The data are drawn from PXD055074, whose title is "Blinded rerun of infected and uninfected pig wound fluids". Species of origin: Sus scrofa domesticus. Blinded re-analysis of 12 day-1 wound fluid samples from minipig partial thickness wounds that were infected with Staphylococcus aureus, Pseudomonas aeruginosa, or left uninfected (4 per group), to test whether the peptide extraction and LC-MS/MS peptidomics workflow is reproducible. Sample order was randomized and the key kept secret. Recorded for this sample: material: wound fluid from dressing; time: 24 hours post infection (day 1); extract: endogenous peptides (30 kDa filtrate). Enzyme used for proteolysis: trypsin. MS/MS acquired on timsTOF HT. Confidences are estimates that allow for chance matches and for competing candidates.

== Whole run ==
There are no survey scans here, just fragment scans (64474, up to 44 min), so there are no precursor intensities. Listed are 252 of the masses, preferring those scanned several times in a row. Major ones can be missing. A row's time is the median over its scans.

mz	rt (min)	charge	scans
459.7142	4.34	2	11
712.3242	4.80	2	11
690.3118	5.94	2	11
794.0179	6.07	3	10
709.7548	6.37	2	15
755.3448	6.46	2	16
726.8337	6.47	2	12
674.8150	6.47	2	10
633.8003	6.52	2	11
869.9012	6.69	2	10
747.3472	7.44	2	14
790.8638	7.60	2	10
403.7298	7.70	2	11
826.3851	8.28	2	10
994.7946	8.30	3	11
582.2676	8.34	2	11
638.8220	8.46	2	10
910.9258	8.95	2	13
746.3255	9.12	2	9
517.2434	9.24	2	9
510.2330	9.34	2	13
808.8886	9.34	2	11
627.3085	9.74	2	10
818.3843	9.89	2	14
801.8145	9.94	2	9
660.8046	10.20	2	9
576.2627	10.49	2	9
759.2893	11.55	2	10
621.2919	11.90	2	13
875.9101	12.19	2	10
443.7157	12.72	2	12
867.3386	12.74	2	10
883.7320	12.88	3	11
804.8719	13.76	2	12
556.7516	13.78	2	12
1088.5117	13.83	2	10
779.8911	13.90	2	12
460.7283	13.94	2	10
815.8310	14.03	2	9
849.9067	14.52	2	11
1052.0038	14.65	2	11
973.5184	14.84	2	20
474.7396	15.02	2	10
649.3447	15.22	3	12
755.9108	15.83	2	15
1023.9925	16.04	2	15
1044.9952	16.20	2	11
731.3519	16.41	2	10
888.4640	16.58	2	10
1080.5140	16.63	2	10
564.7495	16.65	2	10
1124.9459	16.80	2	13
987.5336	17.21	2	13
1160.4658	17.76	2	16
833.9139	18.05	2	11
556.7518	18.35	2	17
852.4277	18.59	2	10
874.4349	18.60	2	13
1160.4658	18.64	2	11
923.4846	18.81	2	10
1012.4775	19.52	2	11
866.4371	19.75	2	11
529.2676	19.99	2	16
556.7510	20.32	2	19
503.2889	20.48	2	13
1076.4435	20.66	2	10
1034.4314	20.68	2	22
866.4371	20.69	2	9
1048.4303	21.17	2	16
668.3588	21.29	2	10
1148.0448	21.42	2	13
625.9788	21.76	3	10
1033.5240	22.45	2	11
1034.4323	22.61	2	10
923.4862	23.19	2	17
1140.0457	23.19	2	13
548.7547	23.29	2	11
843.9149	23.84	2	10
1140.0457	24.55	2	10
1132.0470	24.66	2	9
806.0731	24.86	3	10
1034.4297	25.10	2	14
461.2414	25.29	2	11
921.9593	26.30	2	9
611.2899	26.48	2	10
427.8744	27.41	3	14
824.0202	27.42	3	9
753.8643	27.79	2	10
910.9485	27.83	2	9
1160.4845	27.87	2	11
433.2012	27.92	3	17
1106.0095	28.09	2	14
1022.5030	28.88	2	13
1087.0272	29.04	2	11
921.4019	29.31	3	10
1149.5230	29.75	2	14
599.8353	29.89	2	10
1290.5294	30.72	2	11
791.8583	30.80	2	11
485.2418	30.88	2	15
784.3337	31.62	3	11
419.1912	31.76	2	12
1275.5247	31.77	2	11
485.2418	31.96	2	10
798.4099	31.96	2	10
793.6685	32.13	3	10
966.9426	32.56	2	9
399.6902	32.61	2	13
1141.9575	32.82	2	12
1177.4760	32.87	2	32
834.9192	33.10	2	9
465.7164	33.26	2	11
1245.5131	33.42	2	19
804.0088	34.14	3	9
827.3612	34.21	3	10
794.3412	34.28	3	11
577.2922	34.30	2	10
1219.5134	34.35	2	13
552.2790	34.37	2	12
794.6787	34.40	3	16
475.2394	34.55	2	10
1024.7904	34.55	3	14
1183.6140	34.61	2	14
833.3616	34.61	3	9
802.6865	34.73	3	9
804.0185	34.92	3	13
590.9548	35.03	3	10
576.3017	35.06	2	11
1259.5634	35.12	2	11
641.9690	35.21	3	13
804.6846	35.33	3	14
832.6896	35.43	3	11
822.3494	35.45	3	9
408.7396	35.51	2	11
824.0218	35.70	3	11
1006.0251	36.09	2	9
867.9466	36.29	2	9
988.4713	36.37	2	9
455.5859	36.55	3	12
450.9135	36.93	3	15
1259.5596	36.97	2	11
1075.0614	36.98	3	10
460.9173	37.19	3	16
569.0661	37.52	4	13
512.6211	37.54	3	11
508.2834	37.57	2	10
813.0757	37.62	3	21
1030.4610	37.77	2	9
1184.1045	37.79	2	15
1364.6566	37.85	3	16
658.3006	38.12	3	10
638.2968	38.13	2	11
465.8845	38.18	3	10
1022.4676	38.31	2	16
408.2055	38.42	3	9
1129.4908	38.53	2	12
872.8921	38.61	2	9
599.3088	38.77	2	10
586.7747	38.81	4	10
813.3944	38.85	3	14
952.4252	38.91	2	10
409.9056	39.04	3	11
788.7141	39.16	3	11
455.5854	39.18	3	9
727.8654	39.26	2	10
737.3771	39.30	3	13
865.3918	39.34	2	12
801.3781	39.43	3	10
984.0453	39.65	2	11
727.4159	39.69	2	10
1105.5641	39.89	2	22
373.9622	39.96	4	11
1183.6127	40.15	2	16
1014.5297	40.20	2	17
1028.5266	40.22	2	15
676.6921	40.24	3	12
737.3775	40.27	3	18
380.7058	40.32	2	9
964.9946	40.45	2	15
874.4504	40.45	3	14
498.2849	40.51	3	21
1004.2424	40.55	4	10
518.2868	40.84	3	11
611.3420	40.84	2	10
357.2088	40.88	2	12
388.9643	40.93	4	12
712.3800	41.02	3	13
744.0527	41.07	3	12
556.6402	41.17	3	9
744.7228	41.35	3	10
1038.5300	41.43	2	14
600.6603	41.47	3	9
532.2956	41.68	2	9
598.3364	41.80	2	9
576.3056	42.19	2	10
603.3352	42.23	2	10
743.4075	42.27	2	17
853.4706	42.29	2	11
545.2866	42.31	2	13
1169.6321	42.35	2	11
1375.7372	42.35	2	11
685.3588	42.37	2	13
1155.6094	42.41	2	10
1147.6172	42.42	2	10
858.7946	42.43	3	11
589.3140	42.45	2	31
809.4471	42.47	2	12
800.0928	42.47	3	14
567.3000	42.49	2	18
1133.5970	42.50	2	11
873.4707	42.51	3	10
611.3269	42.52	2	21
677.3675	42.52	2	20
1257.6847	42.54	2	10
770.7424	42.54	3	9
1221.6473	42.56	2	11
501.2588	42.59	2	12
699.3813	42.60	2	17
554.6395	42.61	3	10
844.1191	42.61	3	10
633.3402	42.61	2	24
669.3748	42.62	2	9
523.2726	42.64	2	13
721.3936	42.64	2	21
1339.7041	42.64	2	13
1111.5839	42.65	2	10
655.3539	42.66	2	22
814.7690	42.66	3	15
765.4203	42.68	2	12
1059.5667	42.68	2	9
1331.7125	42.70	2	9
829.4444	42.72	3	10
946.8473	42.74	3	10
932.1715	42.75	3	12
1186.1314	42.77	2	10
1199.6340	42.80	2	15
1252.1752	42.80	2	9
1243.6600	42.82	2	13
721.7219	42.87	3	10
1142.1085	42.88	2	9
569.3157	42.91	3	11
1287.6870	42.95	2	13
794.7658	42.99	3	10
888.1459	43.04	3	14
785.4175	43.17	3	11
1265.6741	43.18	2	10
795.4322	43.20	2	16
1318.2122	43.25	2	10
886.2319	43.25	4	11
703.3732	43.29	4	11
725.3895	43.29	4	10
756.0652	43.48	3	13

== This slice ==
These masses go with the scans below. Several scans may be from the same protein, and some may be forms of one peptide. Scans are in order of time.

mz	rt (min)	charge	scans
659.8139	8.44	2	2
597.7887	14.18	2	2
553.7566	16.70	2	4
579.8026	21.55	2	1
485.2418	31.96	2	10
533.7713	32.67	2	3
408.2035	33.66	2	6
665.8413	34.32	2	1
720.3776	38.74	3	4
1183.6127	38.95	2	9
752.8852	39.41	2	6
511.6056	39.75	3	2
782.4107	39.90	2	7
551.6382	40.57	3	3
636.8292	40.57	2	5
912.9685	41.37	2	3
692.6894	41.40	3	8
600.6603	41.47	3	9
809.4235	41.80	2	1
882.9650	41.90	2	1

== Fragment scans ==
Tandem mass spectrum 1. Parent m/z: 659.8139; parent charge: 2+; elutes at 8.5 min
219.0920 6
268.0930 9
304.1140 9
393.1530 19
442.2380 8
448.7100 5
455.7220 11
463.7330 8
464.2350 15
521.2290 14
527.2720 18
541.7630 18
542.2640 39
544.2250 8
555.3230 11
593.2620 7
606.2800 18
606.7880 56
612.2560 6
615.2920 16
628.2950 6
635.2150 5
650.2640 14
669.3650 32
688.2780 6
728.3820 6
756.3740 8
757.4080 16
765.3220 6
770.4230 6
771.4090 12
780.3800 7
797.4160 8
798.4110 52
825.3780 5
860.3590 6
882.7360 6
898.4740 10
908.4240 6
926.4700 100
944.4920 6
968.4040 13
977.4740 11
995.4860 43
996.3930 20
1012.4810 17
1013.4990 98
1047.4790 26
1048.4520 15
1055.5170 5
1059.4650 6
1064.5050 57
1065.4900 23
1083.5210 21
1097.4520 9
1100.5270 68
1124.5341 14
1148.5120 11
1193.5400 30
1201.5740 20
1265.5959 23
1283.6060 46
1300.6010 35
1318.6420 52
Labelled peaks:
521.23 y_5
650.26 y_6
1148.51 y_10
442.24 b_4
555.32 b_5
669.37 b_6
798.41 b_7
926.47 b_8
463.73 b_8^2
1013.50 b_9
1100.53 b_10
615.29 b_11^2
860.36 y_8-NH3
995.49 b_9-H2O
1083.52 b_10-NH3
541.76 b_10-H2O^2
542.26 b_10-NH3^2
606.28 b_11-H2O^2
606.79 b_11-NH3^2
898.47 a_8
304.11 SSE internal
Peptide call: AVDRLNEQSSEA
P(correct): 99%

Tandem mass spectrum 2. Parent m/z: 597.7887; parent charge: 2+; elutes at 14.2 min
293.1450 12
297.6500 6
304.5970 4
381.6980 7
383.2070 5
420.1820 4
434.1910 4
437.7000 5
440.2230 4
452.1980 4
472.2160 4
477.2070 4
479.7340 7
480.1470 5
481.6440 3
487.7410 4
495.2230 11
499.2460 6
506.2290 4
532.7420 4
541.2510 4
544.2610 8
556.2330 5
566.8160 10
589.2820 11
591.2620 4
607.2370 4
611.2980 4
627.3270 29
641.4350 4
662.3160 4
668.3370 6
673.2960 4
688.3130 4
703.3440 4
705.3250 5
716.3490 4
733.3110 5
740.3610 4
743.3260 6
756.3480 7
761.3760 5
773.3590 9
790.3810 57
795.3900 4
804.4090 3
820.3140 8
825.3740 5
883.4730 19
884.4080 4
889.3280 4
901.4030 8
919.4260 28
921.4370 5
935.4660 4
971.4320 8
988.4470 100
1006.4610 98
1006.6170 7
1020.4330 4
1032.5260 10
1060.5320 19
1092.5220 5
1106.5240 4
Labelled peaks:
627.33 b_5
790.38 b_6
919.43 b_7
1006.46 b_8
773.36 b_6-NH3
901.40 b_7-H2O
988.45 b_8-H2O
495.22 b_8-NH3^2
544.26 b_9-H2O^2
589.28 prec-NH3^2
Peptide call: DVRQQYESVA
P(correct): 55%

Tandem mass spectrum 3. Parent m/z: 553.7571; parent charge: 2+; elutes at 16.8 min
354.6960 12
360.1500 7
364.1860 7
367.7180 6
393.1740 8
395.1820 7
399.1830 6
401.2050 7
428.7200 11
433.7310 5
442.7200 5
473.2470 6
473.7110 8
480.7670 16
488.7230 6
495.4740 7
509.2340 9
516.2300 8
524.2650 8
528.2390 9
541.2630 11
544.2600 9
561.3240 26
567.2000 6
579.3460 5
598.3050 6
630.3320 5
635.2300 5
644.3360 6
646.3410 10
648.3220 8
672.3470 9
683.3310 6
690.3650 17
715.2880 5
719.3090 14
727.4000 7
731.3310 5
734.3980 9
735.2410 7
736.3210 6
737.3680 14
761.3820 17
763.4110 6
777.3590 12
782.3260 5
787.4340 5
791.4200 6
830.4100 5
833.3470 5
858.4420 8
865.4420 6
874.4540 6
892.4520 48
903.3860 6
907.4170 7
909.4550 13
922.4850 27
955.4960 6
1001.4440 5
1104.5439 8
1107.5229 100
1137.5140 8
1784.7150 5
Labelled peaks: no ion series assigned
Peptide call: no confident match

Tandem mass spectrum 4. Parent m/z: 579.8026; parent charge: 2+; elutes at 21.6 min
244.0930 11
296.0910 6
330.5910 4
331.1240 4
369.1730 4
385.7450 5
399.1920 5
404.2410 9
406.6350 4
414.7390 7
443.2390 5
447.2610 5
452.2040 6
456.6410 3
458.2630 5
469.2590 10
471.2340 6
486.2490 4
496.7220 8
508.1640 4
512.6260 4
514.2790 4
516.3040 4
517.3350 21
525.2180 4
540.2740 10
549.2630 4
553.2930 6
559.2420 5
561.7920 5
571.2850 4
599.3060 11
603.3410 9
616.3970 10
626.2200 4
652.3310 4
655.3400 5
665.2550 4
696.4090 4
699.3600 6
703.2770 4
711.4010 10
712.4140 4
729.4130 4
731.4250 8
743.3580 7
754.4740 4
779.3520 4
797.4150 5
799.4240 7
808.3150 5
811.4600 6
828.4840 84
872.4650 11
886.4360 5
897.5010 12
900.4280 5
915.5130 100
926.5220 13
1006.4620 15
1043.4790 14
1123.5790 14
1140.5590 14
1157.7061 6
Labelled peaks:
517.34 y_5
616.40 y_6
731.43 y_7
828.48 y_8
414.74 y_8^2
915.51 y_9
458.26 y_9^2
244.09 b_2
331.12 b_3
811.46 y_8-NH3
897.50 y_9-H2O
571.29 prec-NH3^2
Peptide call: DQSPDVLSAKV
P(correct): 99%

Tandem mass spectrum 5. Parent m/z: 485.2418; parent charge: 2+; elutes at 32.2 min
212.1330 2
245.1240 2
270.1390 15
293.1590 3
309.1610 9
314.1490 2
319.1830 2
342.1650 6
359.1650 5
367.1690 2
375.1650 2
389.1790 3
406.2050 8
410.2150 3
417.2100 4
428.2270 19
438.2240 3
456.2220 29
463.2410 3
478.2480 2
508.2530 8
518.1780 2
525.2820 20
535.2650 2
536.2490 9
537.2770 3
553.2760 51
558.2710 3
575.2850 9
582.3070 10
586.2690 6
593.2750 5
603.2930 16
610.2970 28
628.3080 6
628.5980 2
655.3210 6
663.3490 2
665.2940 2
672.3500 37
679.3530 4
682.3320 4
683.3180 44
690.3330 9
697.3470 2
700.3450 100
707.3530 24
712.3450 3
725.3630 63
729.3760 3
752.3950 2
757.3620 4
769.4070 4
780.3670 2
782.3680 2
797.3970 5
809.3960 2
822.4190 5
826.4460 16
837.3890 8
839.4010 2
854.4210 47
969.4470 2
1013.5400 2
Labelled peaks:
417.21 y_4
628.31 y_6
725.36 y_7
822.42 y_8
245.12 b_2
553.28 b_5
700.35 b_6
797.40 b_7
854.42 b_8
535.27 b_5-H2O
536.25 b_5-NH3
682.33 b_6-H2O
683.32 b_6-NH3
780.37 b_7-NH3
837.39 b_8-NH3
525.28 a_5
672.35 a_6
769.41 a_7
406.21 PPPN internal
456.22 PPNF internal
610.30 PPNFPG internal
Peptide call: FPPPNFPGP
P(correct): 99%

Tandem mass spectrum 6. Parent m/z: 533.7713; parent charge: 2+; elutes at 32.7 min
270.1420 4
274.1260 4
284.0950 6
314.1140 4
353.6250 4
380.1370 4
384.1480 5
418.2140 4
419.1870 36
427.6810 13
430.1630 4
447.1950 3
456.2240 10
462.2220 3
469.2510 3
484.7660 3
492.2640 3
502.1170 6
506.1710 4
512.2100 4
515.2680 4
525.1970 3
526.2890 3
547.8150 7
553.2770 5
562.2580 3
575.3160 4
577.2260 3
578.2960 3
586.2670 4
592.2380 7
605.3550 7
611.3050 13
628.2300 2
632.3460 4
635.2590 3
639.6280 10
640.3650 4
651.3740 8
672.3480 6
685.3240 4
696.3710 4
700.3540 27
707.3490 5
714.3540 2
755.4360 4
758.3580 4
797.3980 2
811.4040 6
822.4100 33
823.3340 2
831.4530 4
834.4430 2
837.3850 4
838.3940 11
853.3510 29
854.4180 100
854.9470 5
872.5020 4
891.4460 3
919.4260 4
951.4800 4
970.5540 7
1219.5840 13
Relative to scan 5, this peptide measures about 97.06 Da heavier. The peaks in common include that scan's b_5, b_6, b_7 and b_8. Moved by the same mass: that scan's y_7 to 822.41 (y_8 here).
Labelled peaks:
270.14 y_3
822.41 y_8
553.28 b_5
700.35 b_6
797.40 b_7
854.42 b_8
951.48 b_9
837.39 b_8-NH3
672.35 a_6
456.22 PPNF internal
Peptide call: FPPPNFPGPP
P(correct): 98%

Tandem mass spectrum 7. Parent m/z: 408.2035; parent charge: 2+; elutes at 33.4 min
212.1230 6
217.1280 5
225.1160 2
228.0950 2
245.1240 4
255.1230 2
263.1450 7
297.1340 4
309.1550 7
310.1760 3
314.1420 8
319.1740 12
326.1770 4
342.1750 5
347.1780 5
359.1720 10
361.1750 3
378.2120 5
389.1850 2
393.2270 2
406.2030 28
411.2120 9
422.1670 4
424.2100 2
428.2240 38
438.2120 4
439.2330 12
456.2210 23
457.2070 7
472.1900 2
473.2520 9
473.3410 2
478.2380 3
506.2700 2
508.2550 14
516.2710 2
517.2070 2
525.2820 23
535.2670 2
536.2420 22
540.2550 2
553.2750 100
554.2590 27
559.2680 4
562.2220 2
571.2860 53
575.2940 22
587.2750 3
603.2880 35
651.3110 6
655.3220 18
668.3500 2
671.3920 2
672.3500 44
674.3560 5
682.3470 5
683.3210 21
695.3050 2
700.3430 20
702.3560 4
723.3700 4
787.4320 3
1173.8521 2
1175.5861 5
Against scan 5, this peptide measures about 154.08 Da lighter. Recurring here: scan 5's b_5 and b_6. Moved by the same mass: scan 5's y_7 to 571.29 (y_5 here).
Labelled peaks:
571.29 y_5
439.23 b_4
553.28 b_5
700.34 b_6
359.17 y_3-H2O
456.22 y_4-H2O
457.21 y_4-NH3
554.26 y_5-NH3
651.31 y_6-NH3
535.27 b_5-H2O
683.32 b_6-NH3
525.28 a_5
672.35 a_6
309.16 PPN internal
Peptide call: FPPPNFP
P(correct): 98%

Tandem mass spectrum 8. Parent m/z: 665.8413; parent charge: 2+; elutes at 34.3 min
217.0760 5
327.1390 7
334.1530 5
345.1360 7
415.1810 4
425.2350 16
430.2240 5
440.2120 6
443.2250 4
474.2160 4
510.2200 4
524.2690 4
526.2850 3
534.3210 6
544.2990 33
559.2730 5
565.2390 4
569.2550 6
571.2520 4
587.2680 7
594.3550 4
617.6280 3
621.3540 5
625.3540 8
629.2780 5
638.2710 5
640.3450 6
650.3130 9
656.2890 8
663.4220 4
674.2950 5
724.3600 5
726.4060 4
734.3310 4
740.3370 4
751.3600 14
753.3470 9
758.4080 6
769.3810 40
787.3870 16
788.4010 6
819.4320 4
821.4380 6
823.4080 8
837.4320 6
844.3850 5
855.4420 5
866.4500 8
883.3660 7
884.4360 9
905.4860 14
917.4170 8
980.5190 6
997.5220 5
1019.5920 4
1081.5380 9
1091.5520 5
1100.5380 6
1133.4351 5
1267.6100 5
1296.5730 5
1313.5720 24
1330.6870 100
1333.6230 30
Labelled peaks:
544.30 y_5
587.27 b_5
674.30 b_6
787.39 b_7
884.44 b_8
997.52 b_9
526.29 y_5-H2O
726.41 y_7-H2O
855.44 y_8-H2O
440.21 b_4-H2O
569.26 b_5-H2O
656.29 b_6-H2O
769.38 b_7-H2O
559.27 a_5
Peptide call: ETNLESLPLVDT
P(correct): 99%

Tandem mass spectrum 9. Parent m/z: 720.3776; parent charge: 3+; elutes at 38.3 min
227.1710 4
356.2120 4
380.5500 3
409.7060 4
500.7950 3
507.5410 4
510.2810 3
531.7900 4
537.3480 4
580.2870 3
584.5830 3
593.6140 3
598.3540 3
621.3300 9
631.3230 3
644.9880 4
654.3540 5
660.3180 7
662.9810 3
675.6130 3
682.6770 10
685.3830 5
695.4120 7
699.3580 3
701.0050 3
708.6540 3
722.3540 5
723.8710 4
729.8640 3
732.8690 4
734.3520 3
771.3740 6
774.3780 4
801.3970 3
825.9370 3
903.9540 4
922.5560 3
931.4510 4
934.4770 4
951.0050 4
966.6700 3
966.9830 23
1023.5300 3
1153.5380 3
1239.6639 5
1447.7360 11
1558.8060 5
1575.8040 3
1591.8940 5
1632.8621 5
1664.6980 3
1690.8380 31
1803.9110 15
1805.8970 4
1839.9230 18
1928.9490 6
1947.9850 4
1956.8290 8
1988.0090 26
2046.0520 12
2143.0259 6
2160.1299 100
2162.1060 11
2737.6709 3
Labelled peaks:
598.35 y_6
695.41 y_7
1447.74 y_14
1575.80 y_15
1690.84 y_16
1803.91 y_17
966.98 y_18^2
644.99 y_18^3
2046.05 y_19
1023.53 y_19^2
227.17 b_2
356.21 b_3
732.87 b_13^2
723.87 b_13-H2O^2
801.40 b_15-NH3^2
Peptide call: LLELDQPPKADEDPGTPKPV
P(correct): 90%

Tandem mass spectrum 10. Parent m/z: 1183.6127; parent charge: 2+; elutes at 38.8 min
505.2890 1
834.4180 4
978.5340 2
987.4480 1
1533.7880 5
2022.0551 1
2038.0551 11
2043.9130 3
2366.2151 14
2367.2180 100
Labelled peaks:
978.53 y_9
834.42 b_8
2038.06 b_19
2366.22 prec
Peptide call: [-17.0265]-QAFPPPNVPGPRFPPPNFPGPR
P(correct): 60%

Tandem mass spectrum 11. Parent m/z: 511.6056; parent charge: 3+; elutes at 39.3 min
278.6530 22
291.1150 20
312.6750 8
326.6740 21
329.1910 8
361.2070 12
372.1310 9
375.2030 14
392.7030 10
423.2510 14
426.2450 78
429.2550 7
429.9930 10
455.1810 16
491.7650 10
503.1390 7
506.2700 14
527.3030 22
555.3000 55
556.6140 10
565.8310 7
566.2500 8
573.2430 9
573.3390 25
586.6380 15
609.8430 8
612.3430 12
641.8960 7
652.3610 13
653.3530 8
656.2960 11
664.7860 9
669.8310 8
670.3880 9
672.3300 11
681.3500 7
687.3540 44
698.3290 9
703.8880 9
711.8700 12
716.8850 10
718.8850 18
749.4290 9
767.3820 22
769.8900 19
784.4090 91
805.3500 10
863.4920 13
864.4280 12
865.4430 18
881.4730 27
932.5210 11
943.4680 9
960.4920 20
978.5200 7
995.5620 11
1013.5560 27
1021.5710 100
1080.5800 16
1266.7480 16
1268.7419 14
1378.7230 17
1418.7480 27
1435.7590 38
Labelled peaks:
329.19 y_3
426.25 y_4
687.35 y_6
784.41 y_7
392.70 y_7^2
881.47 y_8
978.52 y_9
1378.72 y_12
1435.76 y_13
555.30 b_5
652.36 b_6
375.20 b_7^2
960.49 b_9
278.65 y_5-NH3^2
767.38 y_7-NH3
864.43 y_8-NH3
681.35 y_12-NH3^2
1418.75 y_13-NH3
943.47 b_9-NH3
527.30 a_5
Peptide call: PGPRFPPPNFPGPR
P(correct): 99%

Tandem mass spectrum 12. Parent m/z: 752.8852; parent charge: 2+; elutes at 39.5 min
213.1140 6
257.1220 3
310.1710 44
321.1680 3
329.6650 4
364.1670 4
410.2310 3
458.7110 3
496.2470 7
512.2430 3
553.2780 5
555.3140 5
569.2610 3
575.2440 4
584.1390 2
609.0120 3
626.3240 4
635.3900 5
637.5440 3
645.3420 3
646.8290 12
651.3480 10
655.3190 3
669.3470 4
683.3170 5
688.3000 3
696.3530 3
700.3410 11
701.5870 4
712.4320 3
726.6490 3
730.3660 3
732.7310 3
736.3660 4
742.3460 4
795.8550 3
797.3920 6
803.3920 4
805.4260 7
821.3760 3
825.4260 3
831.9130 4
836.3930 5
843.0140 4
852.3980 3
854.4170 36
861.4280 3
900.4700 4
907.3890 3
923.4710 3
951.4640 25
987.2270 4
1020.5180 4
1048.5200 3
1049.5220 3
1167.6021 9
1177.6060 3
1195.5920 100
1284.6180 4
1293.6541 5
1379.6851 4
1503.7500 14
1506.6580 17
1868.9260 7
Relative to scan 6, the neutral mass is about 438.23 Da heavier. Recurring here: that scan's b_5, b_6, b_7, b_8 and b_9.
Labelled peaks:
310.17 y_3
651.35 y_6
805.43 y_8
553.28 b_5
700.34 b_6
797.39 b_7
854.42 b_8
951.46 b_9
1048.52 b_10
1195.59 b_11
1049.52 y_10-NH3
683.32 b_6-NH3
836.39 b_8-H2O
923.47 a_9
Peptide call: FPPPNFPGPPFPPP
P(correct): 98%

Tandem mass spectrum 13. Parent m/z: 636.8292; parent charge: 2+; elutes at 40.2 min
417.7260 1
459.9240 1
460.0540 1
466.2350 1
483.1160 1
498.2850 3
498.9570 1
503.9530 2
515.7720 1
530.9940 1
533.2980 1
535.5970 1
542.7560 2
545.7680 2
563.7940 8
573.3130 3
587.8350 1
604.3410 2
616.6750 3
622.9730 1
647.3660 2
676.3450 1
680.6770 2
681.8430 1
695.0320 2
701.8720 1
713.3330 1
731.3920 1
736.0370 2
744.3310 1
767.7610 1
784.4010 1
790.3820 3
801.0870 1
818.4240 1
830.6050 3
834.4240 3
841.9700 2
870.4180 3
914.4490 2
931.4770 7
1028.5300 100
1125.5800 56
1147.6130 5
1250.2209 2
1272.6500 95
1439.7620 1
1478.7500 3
Against scan 5, the neutral mass is about 303.17 Da heavier. Shifted by that mass: scan 5's y_6 to 931.48 (y_8 here), y_7 to 1028.53 (y_9 here), y_8 to 1125.58 (y_10 here).
Labelled peaks:
573.31 y_5
834.42 y_7
931.48 y_8
1028.53 y_9
1125.58 y_10
914.45 y_8-NH3
1272.65 prec
Peptide call: FPPPNFPGPRF
P(correct): 99%

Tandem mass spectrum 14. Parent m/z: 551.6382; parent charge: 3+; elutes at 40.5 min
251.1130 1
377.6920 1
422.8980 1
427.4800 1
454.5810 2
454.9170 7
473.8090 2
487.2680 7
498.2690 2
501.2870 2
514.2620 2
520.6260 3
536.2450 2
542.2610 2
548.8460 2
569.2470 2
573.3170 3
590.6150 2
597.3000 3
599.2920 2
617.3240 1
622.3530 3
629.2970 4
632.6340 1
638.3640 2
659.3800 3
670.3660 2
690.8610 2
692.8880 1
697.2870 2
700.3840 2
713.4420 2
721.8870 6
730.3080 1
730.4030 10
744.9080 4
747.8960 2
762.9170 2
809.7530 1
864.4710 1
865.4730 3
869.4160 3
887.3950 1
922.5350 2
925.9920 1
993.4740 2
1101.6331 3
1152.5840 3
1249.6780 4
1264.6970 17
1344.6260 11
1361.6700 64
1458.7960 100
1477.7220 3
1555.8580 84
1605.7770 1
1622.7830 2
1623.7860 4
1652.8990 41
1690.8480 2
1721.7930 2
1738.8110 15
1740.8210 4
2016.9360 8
Labelled peaks: no ion series assigned
Peptide call: not identified

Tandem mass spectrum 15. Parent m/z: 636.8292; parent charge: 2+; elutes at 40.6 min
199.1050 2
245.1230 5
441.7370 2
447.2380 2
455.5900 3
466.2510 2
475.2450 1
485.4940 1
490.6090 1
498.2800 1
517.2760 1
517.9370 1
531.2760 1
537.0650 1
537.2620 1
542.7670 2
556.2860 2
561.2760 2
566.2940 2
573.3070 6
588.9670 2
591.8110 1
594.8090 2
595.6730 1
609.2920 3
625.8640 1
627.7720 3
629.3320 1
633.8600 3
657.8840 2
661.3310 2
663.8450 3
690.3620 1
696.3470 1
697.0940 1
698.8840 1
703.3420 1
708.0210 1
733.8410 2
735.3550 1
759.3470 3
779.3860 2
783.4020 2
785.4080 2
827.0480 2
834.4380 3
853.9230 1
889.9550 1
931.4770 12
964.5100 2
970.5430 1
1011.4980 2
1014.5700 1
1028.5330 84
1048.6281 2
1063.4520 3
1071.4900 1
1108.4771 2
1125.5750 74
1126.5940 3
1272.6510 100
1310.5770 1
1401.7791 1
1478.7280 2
The same precursor as scan 13 and at about the same time. The peaks in common include scan 13's y_5, y_7, y_8, y_9 and y_10.
Labelled peaks:
573.31 y_5
834.44 y_7
931.48 y_8
466.25 y_8^2
1028.53 y_9
1125.58 y_10
556.29 y_5-NH3
1011.50 y_9-NH3
779.39 b_7-H2O
1272.65 prec
Peptide call: FPPPNFPGPRF
P(correct): 99%

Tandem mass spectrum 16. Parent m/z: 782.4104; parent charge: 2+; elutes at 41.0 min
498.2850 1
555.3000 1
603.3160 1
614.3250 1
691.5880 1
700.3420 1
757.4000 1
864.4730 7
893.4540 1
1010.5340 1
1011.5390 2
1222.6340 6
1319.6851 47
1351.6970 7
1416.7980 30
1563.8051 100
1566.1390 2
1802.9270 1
Relative to scan 13, this peptide measures about 291.16 Da heavier. Moved by the same mass: that scan's y_5 to 864.47 (y_8 here), y_8 to 1222.63 (y_11 here), y_9 to 1319.69 (y_12 here).
Labelled peaks:
864.47 y_8
1011.54 y_9
1222.63 y_11
1319.69 y_12
700.34 b_6
1351.70 b_12
1563.81 prec
498.29 PRFP internal
555.30 PGPRF internal
Peptide call: FPPPNFPGPRFPPP
P(correct): 90%

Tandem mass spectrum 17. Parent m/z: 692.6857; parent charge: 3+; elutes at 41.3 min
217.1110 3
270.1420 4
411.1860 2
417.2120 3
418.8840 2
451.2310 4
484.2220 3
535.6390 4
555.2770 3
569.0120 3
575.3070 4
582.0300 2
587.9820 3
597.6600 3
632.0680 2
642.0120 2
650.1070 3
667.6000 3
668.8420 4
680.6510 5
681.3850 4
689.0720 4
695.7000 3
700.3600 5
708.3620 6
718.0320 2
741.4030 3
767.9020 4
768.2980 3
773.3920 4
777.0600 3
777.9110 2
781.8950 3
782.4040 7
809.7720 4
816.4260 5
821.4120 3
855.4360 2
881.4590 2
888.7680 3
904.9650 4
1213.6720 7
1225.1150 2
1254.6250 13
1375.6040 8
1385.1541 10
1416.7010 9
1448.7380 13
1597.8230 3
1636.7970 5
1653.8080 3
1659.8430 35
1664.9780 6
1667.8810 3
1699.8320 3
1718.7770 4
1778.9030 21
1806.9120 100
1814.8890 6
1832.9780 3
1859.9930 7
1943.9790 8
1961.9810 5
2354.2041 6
Labelled peaks: no ion series assigned
Peptide call: no confident match

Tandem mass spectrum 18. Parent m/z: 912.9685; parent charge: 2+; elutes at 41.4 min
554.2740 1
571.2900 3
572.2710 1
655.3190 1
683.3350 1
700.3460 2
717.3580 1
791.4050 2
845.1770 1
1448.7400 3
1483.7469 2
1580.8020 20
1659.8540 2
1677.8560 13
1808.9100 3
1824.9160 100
Compared with scan 16, the neutral mass is about 261.12 Da heavier. The peaks in common include scan 16's b_6. Moved by the same mass: that scan's y_11 to 1483.75 (y_13 here), y_12 to 1580.80 (y_14 here).
Labelled peaks:
571.29 y_5
1483.75 y_13
1580.80 y_14
1677.86 y_15
700.35 b_6
1448.74 b_13
1659.85 b_15
1824.92 prec
Peptide call: FPPPNFPGPRFPPPNF
P(correct): 90%

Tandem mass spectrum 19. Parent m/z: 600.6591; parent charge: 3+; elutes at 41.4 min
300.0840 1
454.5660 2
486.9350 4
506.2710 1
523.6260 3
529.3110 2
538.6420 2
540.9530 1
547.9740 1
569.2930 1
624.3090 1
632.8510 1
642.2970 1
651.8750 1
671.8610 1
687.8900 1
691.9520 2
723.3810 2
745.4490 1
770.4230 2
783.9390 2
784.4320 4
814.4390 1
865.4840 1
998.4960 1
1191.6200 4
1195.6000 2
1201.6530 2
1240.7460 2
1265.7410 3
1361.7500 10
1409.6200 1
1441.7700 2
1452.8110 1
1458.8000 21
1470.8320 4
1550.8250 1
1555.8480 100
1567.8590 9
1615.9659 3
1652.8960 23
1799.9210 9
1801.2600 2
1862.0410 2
Labelled peaks:
632.85 y_11^2
1361.75 y_12
1458.80 y_13
486.94 y_13^3
1555.85 y_14
1652.90 y_15
1441.77 y_13-NH3
Peptide call: FPPPPPFRPPPFGPPR
P(correct): 30%

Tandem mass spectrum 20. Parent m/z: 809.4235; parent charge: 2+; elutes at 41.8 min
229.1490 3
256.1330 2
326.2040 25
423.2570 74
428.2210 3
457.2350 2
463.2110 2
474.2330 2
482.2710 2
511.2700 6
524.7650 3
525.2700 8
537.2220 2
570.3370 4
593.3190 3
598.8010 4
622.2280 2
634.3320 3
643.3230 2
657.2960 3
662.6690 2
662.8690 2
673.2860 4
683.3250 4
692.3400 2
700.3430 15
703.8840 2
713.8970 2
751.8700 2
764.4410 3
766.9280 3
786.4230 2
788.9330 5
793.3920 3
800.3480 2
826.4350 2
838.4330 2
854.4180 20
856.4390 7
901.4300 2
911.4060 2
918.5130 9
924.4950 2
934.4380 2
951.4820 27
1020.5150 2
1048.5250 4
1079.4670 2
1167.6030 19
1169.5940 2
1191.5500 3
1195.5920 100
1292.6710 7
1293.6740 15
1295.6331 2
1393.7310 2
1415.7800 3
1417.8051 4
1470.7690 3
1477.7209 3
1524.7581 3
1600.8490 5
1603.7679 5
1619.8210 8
Compared with scan 12, this peptide measures about 113.08 Da heavier. Recurring here: scan 12's b_6, b_8, b_9, b_10 and b_11. Moved by the same mass: scan 12's y_3 to 423.26 (y_4 here), y_6 to 764.44 (y_7 here), y_8 to 918.51 (y_9 here).
Labelled peaks:
326.20 y_3
423.26 y_4
570.34 y_5
764.44 y_7
918.51 y_9
1470.77 y_14
700.34 b_6
854.42 b_8
951.48 b_9
1048.53 b_10
1195.59 b_11
1292.67 b_12
683.33 b_6-NH3
934.44 b_9-NH3
1167.60 a_11
Peptide call: FPPPNFPGPPFPPPI
P(correct): 99%

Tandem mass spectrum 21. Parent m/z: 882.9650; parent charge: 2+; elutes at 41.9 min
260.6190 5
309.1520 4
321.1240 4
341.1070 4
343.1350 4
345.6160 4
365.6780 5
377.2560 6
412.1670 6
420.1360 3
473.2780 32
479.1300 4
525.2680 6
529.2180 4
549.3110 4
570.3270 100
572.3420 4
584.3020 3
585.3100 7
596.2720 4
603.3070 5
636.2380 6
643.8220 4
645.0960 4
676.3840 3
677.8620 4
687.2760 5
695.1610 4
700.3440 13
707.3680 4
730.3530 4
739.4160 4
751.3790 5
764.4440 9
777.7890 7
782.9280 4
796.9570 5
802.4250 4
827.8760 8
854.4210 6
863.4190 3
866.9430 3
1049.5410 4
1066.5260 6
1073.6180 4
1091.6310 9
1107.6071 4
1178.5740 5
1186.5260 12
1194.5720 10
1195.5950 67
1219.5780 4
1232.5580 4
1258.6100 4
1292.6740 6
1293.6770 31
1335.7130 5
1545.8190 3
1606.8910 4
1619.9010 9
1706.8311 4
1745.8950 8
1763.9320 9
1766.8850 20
Against scan 20, this peptide measures about 147.08 Da heavier. Recurring here: that scan's b_6, b_8 and b_11. Shifted by that mass: scan 20's y_3 to 473.28 (y_4 here), y_4 to 570.33 (y_5 here).
Labelled peaks:
473.28 y_4
570.33 y_5
700.34 b_6
854.42 b_8
1195.60 b_11
1178.57 b_11-NH3
Peptide call: FPPPNFPGPPFPPPIF
P(correct): 75%

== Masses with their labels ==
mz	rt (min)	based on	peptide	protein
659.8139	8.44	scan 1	AVDRLNEQSSEA	Prophenin and tritrpticin precursor (P51524) (or a close relative)
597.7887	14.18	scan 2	DVRQQYESVA (uncertain)	VIM, if the peptide is right
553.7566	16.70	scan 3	no label	-
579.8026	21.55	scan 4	DQSPDVLSAKV	ITIH4
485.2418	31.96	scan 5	FPPPNFPGP	Prophenin and tritrpticin precursor (P51524)
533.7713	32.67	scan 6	FPPPNFPGPP	Prophenin and tritrpticin precursor (P51524)
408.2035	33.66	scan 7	FPPPNFP	Prophenin and tritrpticin precursor (P51524)
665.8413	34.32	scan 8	ETNLESLPLVDT	VIM
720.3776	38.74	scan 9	LLELDQPPKADEDPGTPKPV	Prophenin and tritrpticin precursor (P51524) (or a close relative)
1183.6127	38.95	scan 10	[-17.0265]-QAFPPPNVPGPRFPPPNFPGPR (uncertain)	Prophenin and tritrpticin precursor (P51524), if the peptide is right
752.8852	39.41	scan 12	FPPPNFPGPPFPPP	Prophenin and tritrpticin precursor (P51524)
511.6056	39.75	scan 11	PGPRFPPPNFPGPR	Prophenin and tritrpticin precursor (P51524)
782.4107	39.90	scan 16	FPPPNFPGPRFPPP	Prophenin and tritrpticin precursor (P51524)
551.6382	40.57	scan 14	no label	-
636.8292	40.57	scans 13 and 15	FPPPNFPGPRF	Prophenin and tritrpticin precursor (P51524)
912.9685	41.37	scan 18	FPPPNFPGPRFPPPNF	Prophenin and tritrpticin precursor (P51524)
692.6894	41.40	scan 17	no label	-
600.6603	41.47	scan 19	FPPPPPFRPPPFGPPR (only a guess)	Prophenin and tritrpticin precursor (P51524), if the peptide is right
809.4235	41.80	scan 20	FPPPNFPGPPFPPPI	Prophenin and tritrpticin precursor (P51524)
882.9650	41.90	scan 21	FPPPNFPGPPFPPPIF (uncertain)	Prophenin and tritrpticin precursor (P51524), if the peptide is right

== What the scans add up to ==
- Scans 1, 5, 6, 7, 9, 11, 12, 13, 15, 16, 18 and 20: 11 peptides of Prophenin and tritrpticin precursor (P51524). These scans cover residues 25-36, 41-60, 138-157 and 172-186 of its 212 residues. 2 of the peptides could also come from a close relative. Scans 10, 19 and 21 may belong here too.